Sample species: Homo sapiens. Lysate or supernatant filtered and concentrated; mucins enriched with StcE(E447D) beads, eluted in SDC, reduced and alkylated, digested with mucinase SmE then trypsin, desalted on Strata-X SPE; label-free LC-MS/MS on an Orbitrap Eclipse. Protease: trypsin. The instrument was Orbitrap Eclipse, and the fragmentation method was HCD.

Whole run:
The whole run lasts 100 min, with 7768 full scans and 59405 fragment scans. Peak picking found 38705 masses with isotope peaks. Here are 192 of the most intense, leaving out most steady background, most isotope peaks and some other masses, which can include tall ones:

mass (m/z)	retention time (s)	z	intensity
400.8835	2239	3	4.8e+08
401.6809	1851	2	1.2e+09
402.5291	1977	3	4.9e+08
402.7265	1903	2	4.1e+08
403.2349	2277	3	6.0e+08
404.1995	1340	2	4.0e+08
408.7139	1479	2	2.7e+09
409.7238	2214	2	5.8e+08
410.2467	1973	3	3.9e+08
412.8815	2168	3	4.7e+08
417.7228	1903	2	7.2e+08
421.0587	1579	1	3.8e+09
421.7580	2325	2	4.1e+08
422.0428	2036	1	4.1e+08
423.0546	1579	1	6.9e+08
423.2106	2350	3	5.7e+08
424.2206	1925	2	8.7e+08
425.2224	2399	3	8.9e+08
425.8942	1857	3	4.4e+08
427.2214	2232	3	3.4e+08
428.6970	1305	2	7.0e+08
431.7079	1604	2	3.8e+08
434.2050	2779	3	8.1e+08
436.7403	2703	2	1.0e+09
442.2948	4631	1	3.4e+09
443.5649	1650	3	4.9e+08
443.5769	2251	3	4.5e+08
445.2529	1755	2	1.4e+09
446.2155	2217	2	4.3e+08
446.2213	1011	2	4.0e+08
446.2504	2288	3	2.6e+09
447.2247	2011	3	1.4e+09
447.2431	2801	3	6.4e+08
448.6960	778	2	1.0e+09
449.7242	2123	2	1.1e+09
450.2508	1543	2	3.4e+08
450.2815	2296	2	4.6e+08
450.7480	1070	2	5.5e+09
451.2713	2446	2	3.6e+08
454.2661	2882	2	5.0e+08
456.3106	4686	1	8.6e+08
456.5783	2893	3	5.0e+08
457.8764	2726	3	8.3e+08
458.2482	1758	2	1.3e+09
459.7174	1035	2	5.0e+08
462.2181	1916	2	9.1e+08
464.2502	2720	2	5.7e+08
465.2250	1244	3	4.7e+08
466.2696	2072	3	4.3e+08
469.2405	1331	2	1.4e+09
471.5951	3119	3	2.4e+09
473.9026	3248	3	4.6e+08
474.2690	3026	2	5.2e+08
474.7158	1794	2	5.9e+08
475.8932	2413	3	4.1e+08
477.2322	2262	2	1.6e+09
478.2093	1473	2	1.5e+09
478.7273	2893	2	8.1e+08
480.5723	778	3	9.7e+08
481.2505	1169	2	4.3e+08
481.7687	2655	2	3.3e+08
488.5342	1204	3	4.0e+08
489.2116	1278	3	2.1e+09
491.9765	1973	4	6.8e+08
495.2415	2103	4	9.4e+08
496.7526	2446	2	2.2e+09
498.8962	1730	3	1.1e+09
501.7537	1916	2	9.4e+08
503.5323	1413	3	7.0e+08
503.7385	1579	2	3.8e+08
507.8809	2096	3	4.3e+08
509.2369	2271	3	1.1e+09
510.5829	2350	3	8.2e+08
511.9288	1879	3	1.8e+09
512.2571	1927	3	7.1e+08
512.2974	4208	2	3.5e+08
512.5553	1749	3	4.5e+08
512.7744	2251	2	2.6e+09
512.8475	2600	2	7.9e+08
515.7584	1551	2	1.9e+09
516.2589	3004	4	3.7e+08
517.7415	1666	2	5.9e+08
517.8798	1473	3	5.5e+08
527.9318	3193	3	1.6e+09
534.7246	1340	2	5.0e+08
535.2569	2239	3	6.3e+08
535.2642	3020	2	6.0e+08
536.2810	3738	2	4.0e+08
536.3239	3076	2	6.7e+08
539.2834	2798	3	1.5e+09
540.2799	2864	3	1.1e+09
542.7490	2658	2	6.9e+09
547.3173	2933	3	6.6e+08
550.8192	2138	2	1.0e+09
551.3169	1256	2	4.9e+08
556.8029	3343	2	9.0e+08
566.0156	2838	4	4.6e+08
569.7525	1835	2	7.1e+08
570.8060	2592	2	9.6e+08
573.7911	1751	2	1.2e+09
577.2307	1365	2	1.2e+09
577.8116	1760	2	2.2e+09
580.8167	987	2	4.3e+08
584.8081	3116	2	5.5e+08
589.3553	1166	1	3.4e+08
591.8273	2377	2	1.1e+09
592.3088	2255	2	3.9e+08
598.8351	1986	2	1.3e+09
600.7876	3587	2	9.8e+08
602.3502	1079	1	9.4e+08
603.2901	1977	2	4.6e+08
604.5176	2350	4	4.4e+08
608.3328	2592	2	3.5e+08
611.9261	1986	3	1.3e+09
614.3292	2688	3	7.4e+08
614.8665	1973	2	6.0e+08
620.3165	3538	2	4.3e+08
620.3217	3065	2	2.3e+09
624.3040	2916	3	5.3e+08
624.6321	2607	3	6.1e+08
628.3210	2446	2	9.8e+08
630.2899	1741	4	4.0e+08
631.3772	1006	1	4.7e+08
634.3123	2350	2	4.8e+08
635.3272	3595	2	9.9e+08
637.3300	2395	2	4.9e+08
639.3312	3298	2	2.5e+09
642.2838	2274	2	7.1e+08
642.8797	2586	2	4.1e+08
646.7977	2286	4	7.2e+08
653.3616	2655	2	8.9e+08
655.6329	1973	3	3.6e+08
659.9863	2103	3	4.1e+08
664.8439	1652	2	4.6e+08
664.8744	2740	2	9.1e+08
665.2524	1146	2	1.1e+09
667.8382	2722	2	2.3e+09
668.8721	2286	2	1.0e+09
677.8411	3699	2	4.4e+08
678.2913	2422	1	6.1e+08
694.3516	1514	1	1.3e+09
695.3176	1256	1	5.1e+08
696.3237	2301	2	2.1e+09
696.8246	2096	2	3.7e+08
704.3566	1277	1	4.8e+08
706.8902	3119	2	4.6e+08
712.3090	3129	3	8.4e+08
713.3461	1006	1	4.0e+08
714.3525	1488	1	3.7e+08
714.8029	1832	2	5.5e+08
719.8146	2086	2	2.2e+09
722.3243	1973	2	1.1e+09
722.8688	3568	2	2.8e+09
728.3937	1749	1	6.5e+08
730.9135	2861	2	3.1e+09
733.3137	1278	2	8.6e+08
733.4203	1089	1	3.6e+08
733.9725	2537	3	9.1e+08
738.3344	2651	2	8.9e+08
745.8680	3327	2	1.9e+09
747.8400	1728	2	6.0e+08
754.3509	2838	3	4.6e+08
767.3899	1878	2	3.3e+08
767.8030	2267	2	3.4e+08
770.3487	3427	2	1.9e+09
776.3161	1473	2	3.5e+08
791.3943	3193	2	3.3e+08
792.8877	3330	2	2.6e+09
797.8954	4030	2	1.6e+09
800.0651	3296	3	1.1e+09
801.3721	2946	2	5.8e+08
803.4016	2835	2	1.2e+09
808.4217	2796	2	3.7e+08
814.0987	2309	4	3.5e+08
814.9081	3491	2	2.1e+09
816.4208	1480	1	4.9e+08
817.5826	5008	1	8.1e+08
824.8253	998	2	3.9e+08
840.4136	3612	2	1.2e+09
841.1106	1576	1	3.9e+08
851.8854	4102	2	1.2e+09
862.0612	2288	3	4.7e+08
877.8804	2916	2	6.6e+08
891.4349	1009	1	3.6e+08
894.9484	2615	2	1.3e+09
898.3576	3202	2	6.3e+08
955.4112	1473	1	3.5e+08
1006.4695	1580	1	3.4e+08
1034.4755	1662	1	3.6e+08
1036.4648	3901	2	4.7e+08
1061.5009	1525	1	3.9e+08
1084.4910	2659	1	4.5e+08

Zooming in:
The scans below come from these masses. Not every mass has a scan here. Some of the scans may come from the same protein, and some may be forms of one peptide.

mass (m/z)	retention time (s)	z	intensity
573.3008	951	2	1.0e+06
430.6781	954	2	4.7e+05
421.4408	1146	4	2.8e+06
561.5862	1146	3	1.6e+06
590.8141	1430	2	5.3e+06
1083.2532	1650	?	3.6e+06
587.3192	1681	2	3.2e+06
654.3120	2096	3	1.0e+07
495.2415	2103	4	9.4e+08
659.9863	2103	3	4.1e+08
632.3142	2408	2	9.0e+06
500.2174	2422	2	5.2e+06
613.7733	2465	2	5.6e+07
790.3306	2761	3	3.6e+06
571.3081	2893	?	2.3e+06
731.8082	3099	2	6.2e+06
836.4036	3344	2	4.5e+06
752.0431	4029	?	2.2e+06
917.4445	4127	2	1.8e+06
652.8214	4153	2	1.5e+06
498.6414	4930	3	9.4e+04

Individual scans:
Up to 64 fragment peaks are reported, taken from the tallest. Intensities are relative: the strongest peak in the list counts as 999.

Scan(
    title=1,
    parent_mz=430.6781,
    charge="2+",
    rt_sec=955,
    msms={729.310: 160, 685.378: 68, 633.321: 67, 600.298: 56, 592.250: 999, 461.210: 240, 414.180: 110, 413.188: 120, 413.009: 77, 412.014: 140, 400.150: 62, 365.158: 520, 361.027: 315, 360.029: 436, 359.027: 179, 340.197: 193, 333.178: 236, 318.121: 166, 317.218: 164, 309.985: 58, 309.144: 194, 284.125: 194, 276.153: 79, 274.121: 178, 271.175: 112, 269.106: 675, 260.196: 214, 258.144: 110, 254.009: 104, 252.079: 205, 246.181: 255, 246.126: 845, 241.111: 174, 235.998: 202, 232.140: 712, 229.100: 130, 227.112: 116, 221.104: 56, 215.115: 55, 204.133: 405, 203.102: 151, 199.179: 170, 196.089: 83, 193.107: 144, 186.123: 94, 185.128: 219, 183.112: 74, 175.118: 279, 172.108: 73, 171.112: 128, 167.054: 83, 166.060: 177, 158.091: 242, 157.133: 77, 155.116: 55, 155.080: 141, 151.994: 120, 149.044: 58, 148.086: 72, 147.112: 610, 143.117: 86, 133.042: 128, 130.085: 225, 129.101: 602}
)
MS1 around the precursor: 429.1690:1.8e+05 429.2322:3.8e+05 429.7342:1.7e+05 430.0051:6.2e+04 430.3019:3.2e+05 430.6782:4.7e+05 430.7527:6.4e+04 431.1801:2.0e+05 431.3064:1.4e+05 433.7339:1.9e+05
Annotation:
y1	175.118
y2	232.140
y4	461.210
y5	592.250
y6	729.310
y6++	365.158
b2	269.106
b3	400.150
y1-NH3	158.091
y2-NH3	215.115
a2	241.111
Top hit: MHMNDGR (prob. 0.99)
From: UDP-glucuronic acid decarboxylase 1 (UXS1, Q8NBZ7)

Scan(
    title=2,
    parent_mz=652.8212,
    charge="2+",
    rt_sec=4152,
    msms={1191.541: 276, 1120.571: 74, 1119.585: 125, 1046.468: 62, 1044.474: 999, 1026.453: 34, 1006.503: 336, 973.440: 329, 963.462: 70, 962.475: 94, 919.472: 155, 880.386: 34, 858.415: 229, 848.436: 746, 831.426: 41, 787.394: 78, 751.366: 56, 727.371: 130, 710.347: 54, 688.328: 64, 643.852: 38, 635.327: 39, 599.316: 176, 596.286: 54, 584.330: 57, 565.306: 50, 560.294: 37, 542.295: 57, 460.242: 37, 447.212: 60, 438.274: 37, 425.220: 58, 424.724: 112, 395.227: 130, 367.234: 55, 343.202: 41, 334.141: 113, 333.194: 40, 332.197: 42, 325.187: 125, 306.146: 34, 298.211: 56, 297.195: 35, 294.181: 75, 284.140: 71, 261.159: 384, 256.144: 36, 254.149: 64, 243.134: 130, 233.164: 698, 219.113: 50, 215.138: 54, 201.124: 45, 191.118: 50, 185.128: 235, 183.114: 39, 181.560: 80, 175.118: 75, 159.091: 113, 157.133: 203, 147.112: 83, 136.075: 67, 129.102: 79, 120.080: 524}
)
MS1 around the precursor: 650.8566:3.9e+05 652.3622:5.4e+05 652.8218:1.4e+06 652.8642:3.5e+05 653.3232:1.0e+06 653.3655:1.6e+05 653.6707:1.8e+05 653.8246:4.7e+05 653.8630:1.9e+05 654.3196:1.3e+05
Annotation:
y1	147.112
y2	294.181
y3	395.227
y4	542.295
y5	599.316
y6	727.371
y7	858.415
y8	973.440
y9	1044.474
y10	1191.541
b2	261.159
b3	332.197
y1-H2O	129.102
y6-NH3	710.347
a2	233.164
int. FA-CO	191.118
int. FA	219.113
int. GFT	306.146
F immonium	120.080
Top hit: IFADMQGFTFK (prob. 0.99)
From: Mucin-3A (MUC3A, Q02505) (or a close relative)

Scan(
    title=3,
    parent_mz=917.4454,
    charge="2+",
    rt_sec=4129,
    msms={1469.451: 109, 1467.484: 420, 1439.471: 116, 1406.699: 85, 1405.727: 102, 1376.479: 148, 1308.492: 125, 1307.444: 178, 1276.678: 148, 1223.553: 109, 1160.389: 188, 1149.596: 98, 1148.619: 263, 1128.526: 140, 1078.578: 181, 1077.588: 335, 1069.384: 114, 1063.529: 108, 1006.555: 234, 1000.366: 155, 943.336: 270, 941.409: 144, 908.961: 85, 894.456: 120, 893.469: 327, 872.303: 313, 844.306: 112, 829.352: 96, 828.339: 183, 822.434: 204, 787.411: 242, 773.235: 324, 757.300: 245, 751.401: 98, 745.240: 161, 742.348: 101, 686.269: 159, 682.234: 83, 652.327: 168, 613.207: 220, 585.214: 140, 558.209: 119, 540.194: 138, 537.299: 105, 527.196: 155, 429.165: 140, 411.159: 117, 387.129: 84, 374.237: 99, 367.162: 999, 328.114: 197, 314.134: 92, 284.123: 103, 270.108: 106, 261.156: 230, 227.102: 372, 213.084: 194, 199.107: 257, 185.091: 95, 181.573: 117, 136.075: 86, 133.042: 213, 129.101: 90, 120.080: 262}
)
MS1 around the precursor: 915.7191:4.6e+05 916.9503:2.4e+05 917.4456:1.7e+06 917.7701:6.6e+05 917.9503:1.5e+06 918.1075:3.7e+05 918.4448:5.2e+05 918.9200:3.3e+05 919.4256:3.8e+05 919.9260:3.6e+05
Annotation:
y2	261.156
y3	374.237
y4	537.299
y5	652.327
y6	751.401
y7	822.434
y8	893.469
y9	1006.555
y10	1077.588
y11	1148.619
y12	1276.678
y13	1405.727
b2	213.084
b3	328.114
b4	429.165
b5	558.209
b6	686.269
b7	757.300
b8	828.339
b9	941.409
y1-H2O	129.101
b5-H2O	540.194
a2	185.091
int. PDT	314.134
Y immonium	136.075
Top hit: DPDTEQAALAAVDYINK (prob. 0.99)
From: Alpha-2-HS-glycoprotein (AHSG, P12763, Bos taurus), a common contaminant

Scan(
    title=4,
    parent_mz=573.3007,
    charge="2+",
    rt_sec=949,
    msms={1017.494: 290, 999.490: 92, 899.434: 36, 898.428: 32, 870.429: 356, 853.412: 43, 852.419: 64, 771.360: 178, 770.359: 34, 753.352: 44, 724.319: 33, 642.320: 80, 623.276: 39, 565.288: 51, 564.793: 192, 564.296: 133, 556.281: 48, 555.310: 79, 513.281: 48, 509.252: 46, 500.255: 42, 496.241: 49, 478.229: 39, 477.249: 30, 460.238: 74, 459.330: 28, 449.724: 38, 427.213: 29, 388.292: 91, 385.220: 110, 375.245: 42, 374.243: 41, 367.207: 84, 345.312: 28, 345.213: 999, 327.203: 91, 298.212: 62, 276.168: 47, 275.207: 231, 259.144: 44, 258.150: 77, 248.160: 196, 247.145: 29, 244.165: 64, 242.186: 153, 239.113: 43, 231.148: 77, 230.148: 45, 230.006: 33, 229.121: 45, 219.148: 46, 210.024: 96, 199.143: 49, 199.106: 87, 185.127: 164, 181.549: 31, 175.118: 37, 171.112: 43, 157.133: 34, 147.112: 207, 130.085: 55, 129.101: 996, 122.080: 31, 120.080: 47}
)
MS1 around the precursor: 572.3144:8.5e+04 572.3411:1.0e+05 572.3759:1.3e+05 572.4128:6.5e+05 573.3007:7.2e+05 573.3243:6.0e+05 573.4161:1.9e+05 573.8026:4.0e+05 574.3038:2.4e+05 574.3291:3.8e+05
Annotation:
y1	147.112
y2	248.160
y3	385.220
y4	513.281
y5	642.320
y6	771.360
y7	870.429
y8	1017.494
y8++	509.252
b2	276.168
b3	375.245
b7	898.428
b7++	449.724
b8	999.490
b8++	500.255
y1-H2O	129.101
y1-NH3	130.085
y2-H2O	230.148
y3-H2O	367.207
y6-H2O	753.352
y7-H2O	852.419
y7-NH3	853.412
y7-NH3++	427.213
b2-NH3	259.144
precursor-H2O++	564.296
precursor-NH3++	564.793
F immonium	120.080
b7 M+1	899.434
Top hit: KFVEEQHTK (prob. 0.99)
From: Synapse-associated protein 1 (SYAP1, Q96A49)

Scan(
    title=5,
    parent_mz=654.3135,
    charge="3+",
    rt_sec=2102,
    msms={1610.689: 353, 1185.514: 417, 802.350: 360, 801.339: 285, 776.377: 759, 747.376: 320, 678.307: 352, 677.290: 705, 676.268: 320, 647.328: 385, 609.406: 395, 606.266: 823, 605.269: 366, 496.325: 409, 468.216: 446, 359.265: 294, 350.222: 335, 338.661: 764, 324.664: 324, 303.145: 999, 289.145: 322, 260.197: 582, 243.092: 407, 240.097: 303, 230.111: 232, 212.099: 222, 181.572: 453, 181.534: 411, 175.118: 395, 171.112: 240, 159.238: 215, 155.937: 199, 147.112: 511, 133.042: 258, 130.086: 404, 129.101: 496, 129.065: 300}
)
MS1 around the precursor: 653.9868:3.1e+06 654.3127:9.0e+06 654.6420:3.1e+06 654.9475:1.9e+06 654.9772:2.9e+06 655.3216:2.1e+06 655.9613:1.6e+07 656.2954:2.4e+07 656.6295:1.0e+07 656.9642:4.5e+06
Annotation:
y1	147.112
y2	260.197
y3	359.265
y4	496.325
y5	609.406
b5	606.266
b6	677.290
b7	776.377
y1-H2O	129.101
y1-NH3	130.086
b2-NH3	240.097
C(cam) immonium	133.042
Top hit: QQTQ[-17.0265]HAVEGDC[+57.0215]DIHVLK (prob. 0.30); QQ[-17.0265]TQHAVEGDC[+57.0215]DIHVLK (prob. 0.25); Q[-17.0265]QTQHAVEGDC[+57.0215]DIHVLK (prob. 0.05); something else (prob. 0.40)
The peaks do not settle the modification site.
From: Alpha-2-HS-glycoprotein (AHSG, P12763, Bos taurus), a common contaminant, if the peptide is right

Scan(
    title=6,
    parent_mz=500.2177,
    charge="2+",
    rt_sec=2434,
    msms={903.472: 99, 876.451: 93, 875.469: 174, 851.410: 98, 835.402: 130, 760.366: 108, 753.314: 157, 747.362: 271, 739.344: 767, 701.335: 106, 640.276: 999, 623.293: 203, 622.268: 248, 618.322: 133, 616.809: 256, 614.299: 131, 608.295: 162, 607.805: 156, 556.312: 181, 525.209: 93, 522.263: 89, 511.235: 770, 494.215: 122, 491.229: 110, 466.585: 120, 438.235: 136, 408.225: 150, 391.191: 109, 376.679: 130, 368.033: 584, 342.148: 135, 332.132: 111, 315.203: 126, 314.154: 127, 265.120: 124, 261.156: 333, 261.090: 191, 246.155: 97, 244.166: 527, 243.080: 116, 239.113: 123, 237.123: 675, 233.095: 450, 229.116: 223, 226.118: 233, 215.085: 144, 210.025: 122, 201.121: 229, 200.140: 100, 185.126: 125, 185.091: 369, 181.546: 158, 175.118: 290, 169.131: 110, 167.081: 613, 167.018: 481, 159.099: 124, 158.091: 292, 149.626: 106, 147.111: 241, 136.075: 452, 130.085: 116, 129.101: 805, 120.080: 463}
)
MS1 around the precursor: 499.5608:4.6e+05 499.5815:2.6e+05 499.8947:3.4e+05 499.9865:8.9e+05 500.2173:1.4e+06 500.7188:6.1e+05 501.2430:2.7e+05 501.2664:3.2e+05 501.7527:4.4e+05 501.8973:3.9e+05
Annotation:
y1	147.111
y2	261.156
y3	408.225
y4	511.235
y5	640.276
y6	739.344
b2	261.090
y1-H2O	129.101
y1-NH3	130.085
y5-H2O	622.268
b2-H2O	243.080
b3-H2O	342.148
a2	233.095
F immonium	120.080
Top hit: EMVECFNK (prob. 0.99)
From: Delta(3,5)-Delta(2,4)-dienoyl-CoA isomerase, mitochondrial (ECH1, Q13011)

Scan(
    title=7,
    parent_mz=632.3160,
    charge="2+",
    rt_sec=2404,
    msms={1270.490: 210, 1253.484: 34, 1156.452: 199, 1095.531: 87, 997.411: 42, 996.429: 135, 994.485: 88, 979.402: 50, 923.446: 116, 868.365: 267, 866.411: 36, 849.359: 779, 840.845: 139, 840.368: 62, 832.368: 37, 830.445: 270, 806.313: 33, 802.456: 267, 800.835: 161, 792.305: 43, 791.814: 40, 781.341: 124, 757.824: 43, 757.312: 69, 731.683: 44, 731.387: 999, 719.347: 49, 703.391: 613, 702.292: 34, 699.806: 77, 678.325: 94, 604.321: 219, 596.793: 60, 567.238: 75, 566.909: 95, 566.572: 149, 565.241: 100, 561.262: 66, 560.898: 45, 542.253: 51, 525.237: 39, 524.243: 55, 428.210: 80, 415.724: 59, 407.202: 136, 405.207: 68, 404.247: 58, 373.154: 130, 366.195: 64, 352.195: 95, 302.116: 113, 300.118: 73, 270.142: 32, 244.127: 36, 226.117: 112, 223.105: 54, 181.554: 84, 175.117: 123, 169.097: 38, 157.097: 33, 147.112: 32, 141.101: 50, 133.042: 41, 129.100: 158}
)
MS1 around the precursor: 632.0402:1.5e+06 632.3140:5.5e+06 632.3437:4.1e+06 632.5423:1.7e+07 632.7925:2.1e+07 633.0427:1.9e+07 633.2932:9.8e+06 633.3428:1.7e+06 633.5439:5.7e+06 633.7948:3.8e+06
Annotation:
y1	147.112
y4	404.247
y7	719.347
y8	866.411
y9	923.446
y10	994.485
y11	1095.531
y12++	596.793
b2	169.097
b3	270.142
y1-H2O	129.100
a2	141.101
Top hit: APTAGFEADVGTK (prob. 0.90)
From: CMP-N-acetylneuraminate-beta-galactosamide-alpha-2,3-sialyltransferase 1 (ST3GAL1, Q11201)

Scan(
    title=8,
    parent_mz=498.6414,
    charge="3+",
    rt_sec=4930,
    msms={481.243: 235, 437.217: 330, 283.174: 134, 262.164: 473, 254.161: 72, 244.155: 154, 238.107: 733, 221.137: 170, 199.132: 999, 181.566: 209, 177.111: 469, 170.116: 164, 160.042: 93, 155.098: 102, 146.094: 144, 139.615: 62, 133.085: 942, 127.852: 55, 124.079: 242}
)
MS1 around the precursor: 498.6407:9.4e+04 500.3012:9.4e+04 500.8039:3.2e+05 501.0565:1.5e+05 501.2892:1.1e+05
Annotation: nothing assigned
Top hit: no peptide assigned

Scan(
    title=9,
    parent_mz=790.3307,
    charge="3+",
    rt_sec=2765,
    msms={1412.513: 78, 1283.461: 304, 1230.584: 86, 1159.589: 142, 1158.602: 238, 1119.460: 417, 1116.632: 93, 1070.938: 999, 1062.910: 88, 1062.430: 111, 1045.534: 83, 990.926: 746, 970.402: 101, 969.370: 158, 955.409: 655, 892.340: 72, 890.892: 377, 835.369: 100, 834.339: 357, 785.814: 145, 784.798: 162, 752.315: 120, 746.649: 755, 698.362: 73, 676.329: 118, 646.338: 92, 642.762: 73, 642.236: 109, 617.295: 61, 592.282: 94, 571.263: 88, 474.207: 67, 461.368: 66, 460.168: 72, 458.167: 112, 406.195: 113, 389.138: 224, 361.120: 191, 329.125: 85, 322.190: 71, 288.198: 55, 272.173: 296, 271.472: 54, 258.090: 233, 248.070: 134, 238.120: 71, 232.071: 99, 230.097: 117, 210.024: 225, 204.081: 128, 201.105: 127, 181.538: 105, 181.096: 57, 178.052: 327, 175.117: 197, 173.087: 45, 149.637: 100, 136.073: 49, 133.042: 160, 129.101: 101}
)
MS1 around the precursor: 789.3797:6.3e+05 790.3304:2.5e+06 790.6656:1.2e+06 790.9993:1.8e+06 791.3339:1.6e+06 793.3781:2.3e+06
Annotation:
y1	175.117
y5	592.282
y6	752.315
y8	969.370
y11	1283.461
y11++	642.236
y12	1412.513
y13++	784.798
y14++	834.339
y15++	890.892
y16++	955.409
y17++	990.926
y18++	1070.938
y19++	1119.460
y19+++	746.649
b3	389.138
b4	460.168
b18++	1062.430
a2	201.105
int. PC[+57.0215]-CO	230.097
int. C[+57.0215]S	248.070
int. PC[+57.0215]	258.090
int. PC[+57.0215]A	329.125
int. PC[+57.0215]AE	458.167
C(cam) immonium	133.042
Top hit: MPC[+57.0215]AELVREPGC[+57.0215]GC[+57.0215]C[+57.0215]SVC[+57.0215]AR (prob. 0.99)
From: Insulin-like growth factor-binding protein 2 (IGFBP2, P18065)

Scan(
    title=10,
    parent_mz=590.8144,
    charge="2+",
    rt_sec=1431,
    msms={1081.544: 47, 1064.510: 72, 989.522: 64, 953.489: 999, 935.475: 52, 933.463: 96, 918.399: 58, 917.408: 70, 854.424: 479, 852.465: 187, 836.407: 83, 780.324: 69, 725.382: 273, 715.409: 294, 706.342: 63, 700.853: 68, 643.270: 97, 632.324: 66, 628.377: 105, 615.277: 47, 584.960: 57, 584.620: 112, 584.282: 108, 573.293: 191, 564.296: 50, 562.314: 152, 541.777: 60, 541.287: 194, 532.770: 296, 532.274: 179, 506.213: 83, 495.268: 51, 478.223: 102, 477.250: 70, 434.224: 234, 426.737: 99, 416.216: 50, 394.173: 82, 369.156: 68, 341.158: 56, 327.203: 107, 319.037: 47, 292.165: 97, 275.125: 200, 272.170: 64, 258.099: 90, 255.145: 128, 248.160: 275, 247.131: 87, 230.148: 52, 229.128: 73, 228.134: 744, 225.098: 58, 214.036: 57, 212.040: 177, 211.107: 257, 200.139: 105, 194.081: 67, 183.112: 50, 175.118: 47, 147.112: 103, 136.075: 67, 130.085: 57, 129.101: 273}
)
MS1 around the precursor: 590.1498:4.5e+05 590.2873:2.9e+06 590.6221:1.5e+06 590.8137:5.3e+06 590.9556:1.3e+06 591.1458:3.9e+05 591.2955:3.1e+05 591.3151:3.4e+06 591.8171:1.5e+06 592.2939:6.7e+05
Annotation:
y1	147.112
y2	248.160
y4	434.224
y5	562.314
y6	725.382
y7	854.424
y8	953.489
y8++	477.250
y9	1081.544
b2	228.134
b3	327.203
b8	933.463
y1-H2O	129.101
y1-NH3	130.085
y2-H2O	230.148
y4-H2O	416.216
y7-H2O	836.407
y8-H2O	935.475
y9-H2O++	532.274
y9-NH3++	532.770
b2-NH3	211.107
a2	200.139
int. YK	292.165
Y immonium	136.075
Top hit: VQVEYKGETK (prob. 0.99)
From: Heat shock cognate 71 kDa protein (HSPA8, P11142) (or a close relative)

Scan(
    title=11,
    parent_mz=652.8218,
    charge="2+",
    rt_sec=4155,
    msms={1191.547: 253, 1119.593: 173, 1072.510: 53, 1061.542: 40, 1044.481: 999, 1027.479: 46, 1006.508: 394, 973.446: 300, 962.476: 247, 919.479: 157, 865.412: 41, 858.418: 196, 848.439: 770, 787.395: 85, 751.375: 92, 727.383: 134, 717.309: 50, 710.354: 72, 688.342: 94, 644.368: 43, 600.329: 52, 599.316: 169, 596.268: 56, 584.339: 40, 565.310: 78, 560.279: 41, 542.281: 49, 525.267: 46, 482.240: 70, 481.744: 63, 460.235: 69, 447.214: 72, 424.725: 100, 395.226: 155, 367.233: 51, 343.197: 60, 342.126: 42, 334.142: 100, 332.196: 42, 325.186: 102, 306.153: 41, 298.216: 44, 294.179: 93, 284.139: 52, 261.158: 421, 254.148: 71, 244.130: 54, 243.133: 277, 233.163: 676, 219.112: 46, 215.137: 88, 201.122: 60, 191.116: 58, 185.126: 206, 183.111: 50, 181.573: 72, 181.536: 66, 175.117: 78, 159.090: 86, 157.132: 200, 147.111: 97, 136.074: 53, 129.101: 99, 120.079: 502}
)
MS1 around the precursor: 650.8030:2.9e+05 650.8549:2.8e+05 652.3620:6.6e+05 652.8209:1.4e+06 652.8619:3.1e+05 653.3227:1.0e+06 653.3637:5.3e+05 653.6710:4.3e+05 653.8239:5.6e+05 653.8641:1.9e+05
The same precursor as scan 2 and at about the same time. Shared peaks include that scan's y2, y3, y5, y6, y7, y8, y9 and y10.
Annotation:
y1	147.111
y2	294.179
y3	395.226
y5	599.316
y6	727.383
y7	858.418
y8	973.446
y9	1044.481
y10	1191.547
y10++	596.268
b2	261.158
b3	332.196
y1-H2O	129.101
y4-NH3	525.267
y6-NH3	710.354
a2	233.163
int. FA-CO	191.116
int. FA	219.112
F immonium	120.079
Top hit: IFADMQGFTFK (prob. 0.99)
From: Mucin-3A (MUC3A, Q02505) (or a close relative)

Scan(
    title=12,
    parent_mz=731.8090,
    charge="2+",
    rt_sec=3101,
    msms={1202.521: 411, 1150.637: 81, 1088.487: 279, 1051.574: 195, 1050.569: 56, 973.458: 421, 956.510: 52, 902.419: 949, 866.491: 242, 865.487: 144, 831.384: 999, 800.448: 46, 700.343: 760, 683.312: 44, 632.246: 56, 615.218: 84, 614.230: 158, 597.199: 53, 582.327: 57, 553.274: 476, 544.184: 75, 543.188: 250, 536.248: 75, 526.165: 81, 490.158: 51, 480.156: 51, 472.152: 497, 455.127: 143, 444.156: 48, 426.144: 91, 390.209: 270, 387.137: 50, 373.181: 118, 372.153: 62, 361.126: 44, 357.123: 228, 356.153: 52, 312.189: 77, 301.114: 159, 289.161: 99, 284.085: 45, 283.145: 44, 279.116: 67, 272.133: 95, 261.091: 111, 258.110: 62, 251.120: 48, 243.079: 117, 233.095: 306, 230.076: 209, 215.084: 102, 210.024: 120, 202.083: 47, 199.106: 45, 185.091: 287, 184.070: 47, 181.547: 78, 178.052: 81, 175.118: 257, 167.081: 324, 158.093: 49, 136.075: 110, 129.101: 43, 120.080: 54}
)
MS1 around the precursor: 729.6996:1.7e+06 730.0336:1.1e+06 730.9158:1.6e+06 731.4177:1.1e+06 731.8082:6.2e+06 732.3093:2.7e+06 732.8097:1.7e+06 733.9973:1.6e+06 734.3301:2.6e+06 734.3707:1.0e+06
Annotation:
y1	175.118
y2	289.161
y3	390.209
y4	553.274
y5	700.343
y6	831.384
y7	902.419
y8	973.458
y9	1088.487
y10	1202.521
b2	261.091
b4	490.158
y1-NH3	158.093
y2-NH3	272.133
y3-NH3	373.181
y4-NH3	536.248
y5-NH3	683.312
b2-H2O	243.079
b3-H2O	357.123
b4-H2O	472.152
b5-H2O	543.188
b6-H2O	614.230
a2	233.095
int. ND-CO	202.083
int. ND	230.076
int. MF-CO	251.120
int. DAA	258.110
int. MF	279.116
int. NDA	301.114
int. NDAA	372.153
F immonium	120.080
Y immonium	136.075
Top hit: EMNDAAMFYTNR (prob. 0.99)
From: Adenylyl cyclase-associated protein 1 (CAP1, Q01518)

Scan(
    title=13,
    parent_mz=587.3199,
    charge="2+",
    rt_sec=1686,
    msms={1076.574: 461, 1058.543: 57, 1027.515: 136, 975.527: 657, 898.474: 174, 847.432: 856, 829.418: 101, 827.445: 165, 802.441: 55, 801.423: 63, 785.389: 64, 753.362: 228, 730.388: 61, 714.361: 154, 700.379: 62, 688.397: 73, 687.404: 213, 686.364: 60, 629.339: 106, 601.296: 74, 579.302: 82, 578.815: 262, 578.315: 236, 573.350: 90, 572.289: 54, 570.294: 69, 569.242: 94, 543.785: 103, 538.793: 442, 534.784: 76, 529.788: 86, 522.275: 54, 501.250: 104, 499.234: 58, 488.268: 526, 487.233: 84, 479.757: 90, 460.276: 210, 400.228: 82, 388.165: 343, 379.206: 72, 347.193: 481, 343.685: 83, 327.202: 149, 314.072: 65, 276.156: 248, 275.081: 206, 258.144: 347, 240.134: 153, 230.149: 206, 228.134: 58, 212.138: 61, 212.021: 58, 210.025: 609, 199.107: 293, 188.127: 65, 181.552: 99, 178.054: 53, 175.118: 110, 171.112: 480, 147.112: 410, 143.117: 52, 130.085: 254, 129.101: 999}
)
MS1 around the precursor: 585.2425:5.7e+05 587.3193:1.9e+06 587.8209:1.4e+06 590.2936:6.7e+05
Annotation:
y1	147.112
y2	276.156
y3	347.193
y4	460.276
y6	687.404
y7	847.432
y8	975.527
y8++	488.268
y9	1076.574
y9++	538.793
b2	199.107
b3	327.202
b4	487.233
b6	714.361
b7	827.445
b8	898.474
b9	1027.515
y1-H2O	129.101
y1-NH3	130.085
y2-H2O	258.144
y7-H2O	829.418
y8-NH3++	479.757
y9-H2O++	529.788
a2	171.112
a6	686.364
precursor-H2O++	578.315
int. TK-H2O	212.138
int. NL	228.134
int. TK	230.149
int. C[+57.0215]N	275.081
int. C[+57.0215]NL	388.165
int. C[+57.0215]NLL	501.250
precursor-H2O++ M+1	578.815
Top hit: PTKC[+57.0215]NLLAEK (prob. 0.99)
From: Alpha-2-HS-glycoprotein (AHSG, P12763, Bos taurus), a common contaminant

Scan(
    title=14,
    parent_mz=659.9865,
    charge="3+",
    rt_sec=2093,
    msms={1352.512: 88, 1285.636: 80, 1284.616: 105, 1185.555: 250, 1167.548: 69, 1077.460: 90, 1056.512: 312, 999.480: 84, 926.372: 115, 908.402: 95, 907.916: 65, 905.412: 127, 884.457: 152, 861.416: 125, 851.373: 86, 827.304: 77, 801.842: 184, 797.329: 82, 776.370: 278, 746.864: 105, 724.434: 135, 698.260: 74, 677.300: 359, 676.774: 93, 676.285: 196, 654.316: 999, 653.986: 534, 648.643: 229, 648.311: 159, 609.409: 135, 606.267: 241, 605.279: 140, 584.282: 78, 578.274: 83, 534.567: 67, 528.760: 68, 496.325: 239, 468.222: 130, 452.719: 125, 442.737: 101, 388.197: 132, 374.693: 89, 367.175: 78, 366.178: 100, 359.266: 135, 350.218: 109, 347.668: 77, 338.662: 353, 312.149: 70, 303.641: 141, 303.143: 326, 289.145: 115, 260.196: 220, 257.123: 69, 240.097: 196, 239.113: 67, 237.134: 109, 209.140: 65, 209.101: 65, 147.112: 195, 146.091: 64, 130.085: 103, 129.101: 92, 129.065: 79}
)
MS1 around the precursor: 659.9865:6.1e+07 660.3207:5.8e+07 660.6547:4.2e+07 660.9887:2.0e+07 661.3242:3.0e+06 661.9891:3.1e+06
Annotation:
y1	147.112
y2	260.196
y3	359.266
y4	496.325
y5	609.409
y6	724.434
y7	884.457
y7++	442.737
y8	999.480
y9	1056.512
y9++	528.760
y10	1185.555
y11	1284.616
y13++	746.864
y15++	861.416
b2	257.123
b5++	312.149
b6++	347.668
y1-H2O	129.101
y1-NH3	130.085
y10-H2O	1167.548
y10-H2O++	584.282
b2-H2O	239.113
b2-NH3	240.097
b4-H2O	468.222
b5-H2O	605.279
b5-NH3	606.267
b5-H2O++	303.143
b6-NH3	677.300
b6-H2O++	338.662
b7-NH3	776.370
b7-H2O++	388.197
b8-NH3	905.412
b8-H2O++	452.719
b10-NH3	1077.460
b12-NH3	1352.512
b14-NH3++	801.842
b15-NH3++	851.373
b16-NH3++	907.916
precursor-H2O+++	653.986
precursor-NH3+++	654.316
int. HA	209.101
int. HV-CO	209.140
int. HV	237.134
int. IHV	350.218
int. DIH	366.178
Top hit: QQTQHAVEGDC[+57.0215]DIHVLK (prob. 0.99)
From: Alpha-2-HS-glycoprotein (AHSG, P12763, Bos taurus), a common contaminant

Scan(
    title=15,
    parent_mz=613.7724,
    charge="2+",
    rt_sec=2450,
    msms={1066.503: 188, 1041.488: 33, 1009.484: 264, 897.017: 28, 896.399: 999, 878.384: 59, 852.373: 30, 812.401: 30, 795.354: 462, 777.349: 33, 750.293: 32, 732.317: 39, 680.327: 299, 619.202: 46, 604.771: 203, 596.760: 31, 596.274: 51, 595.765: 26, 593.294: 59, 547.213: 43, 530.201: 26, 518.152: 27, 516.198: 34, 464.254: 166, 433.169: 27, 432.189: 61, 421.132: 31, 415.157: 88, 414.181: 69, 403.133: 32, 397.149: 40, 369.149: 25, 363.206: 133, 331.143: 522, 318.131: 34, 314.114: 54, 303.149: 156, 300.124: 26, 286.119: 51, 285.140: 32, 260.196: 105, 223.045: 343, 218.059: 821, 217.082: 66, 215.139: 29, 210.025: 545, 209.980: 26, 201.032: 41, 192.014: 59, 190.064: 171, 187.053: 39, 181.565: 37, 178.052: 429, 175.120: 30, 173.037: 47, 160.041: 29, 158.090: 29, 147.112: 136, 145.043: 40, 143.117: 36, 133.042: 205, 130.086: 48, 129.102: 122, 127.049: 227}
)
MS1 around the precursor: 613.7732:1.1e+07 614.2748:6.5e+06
Annotation:
y1	147.112
y6	680.327
y7	795.354
y8	896.399
b3	331.143
b4	432.189
b5	547.213
y1-H2O	129.102
y1-NH3	130.086
y7-H2O	777.349
y8-H2O	878.384
b4-H2O	414.181
a2	143.117
a3	303.149
precursor-H2O++	604.771
C(cam) immonium	133.042
Top hit: GIC[+57.0215]TDIGSM[+15.9949]EK (prob. 0.70); something else (prob. 0.30)

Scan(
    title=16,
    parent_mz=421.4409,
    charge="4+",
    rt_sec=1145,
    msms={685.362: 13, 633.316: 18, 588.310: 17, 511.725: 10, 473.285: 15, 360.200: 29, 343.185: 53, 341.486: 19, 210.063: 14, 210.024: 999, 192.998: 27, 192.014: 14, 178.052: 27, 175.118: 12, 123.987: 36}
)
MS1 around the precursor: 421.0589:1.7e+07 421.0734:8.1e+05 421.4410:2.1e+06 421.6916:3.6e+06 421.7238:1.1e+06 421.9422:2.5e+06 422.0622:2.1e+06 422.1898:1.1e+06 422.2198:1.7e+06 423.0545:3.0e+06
Annotation:
y1	175.118
y3	360.200
y4	473.285
y5	633.316
Top hit: HRPC[+57.0215]TC[+57.0215]THC[+57.0215]IGQR (prob. 0.90)
From: CMP-N-acetylneuraminate-beta-galactosamide-alpha-2,3-sialyltransferase 1 (ST3GAL1, Q11201)

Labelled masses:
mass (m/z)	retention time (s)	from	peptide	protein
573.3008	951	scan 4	KFVEEQHTK	SYAP1
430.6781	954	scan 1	MHMNDGR	UXS1
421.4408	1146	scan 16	HRPC[+57.0215]TC[+57.0215]THC[+57.0215]IGQR	ST3GAL1
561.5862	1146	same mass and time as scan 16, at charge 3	HRPC[+57.0215]TC[+57.0215]THC[+57.0215]IGQR	ST3GAL1
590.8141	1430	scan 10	VQVEYKGETK	HSPA8 (or a close relative)
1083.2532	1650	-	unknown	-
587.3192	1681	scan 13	PTKC[+57.0215]NLLAEK	AHSG of Bos taurus, a contaminant
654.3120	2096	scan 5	QQTQ[-17.0265]HAVEGDC[+57.0215]DIHVLK (only a guess)	AHSG of Bos taurus, a contaminant, if the peptide is right
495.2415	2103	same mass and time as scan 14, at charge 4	QQTQHAVEGDC[+57.0215]DIHVLK	AHSG of Bos taurus, a contaminant
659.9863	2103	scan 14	QQTQHAVEGDC[+57.0215]DIHVLK	AHSG of Bos taurus, a contaminant
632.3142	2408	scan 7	APTAGFEADVGTK	ST3GAL1
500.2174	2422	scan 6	EMVECFNK	ECH1
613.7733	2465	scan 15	GIC[+57.0215]TDIGSM[+15.9949]EK (uncertain)	-
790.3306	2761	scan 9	MPC[+57.0215]AELVREPGC[+57.0215]GC[+57.0215]C[+57.0215]SVC[+57.0215]AR	IGFBP2
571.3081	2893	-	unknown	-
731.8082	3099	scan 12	EMNDAAMFYTNR	CAP1
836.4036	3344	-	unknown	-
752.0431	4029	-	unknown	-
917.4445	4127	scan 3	DPDTEQAALAAVDYINK	AHSG of Bos taurus, a contaminant
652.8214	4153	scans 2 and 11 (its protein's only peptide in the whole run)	IFADMQGFTFK	MUC3A (or a close relative) (rests on one peptide)
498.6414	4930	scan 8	unknown	-

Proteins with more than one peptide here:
- Scans 3, 13 and 14: 3 peptides of Alpha-2-HS-glycoprotein (AHSG, P12763, Bos taurus), a common contaminant. These scans cover residues 34-50, 104-120 and 216-225 of its 359 residues. Scan 5 may belong here too.
- Scans 7 and 16: 2 peptides of CMP-N-acetylneuraminate-beta-galactosamide-alpha-2,3-sialyltransferase 1 (ST3GAL1, Q11201). These scans cover residues 56-68 and 172-184 of its 340 residues.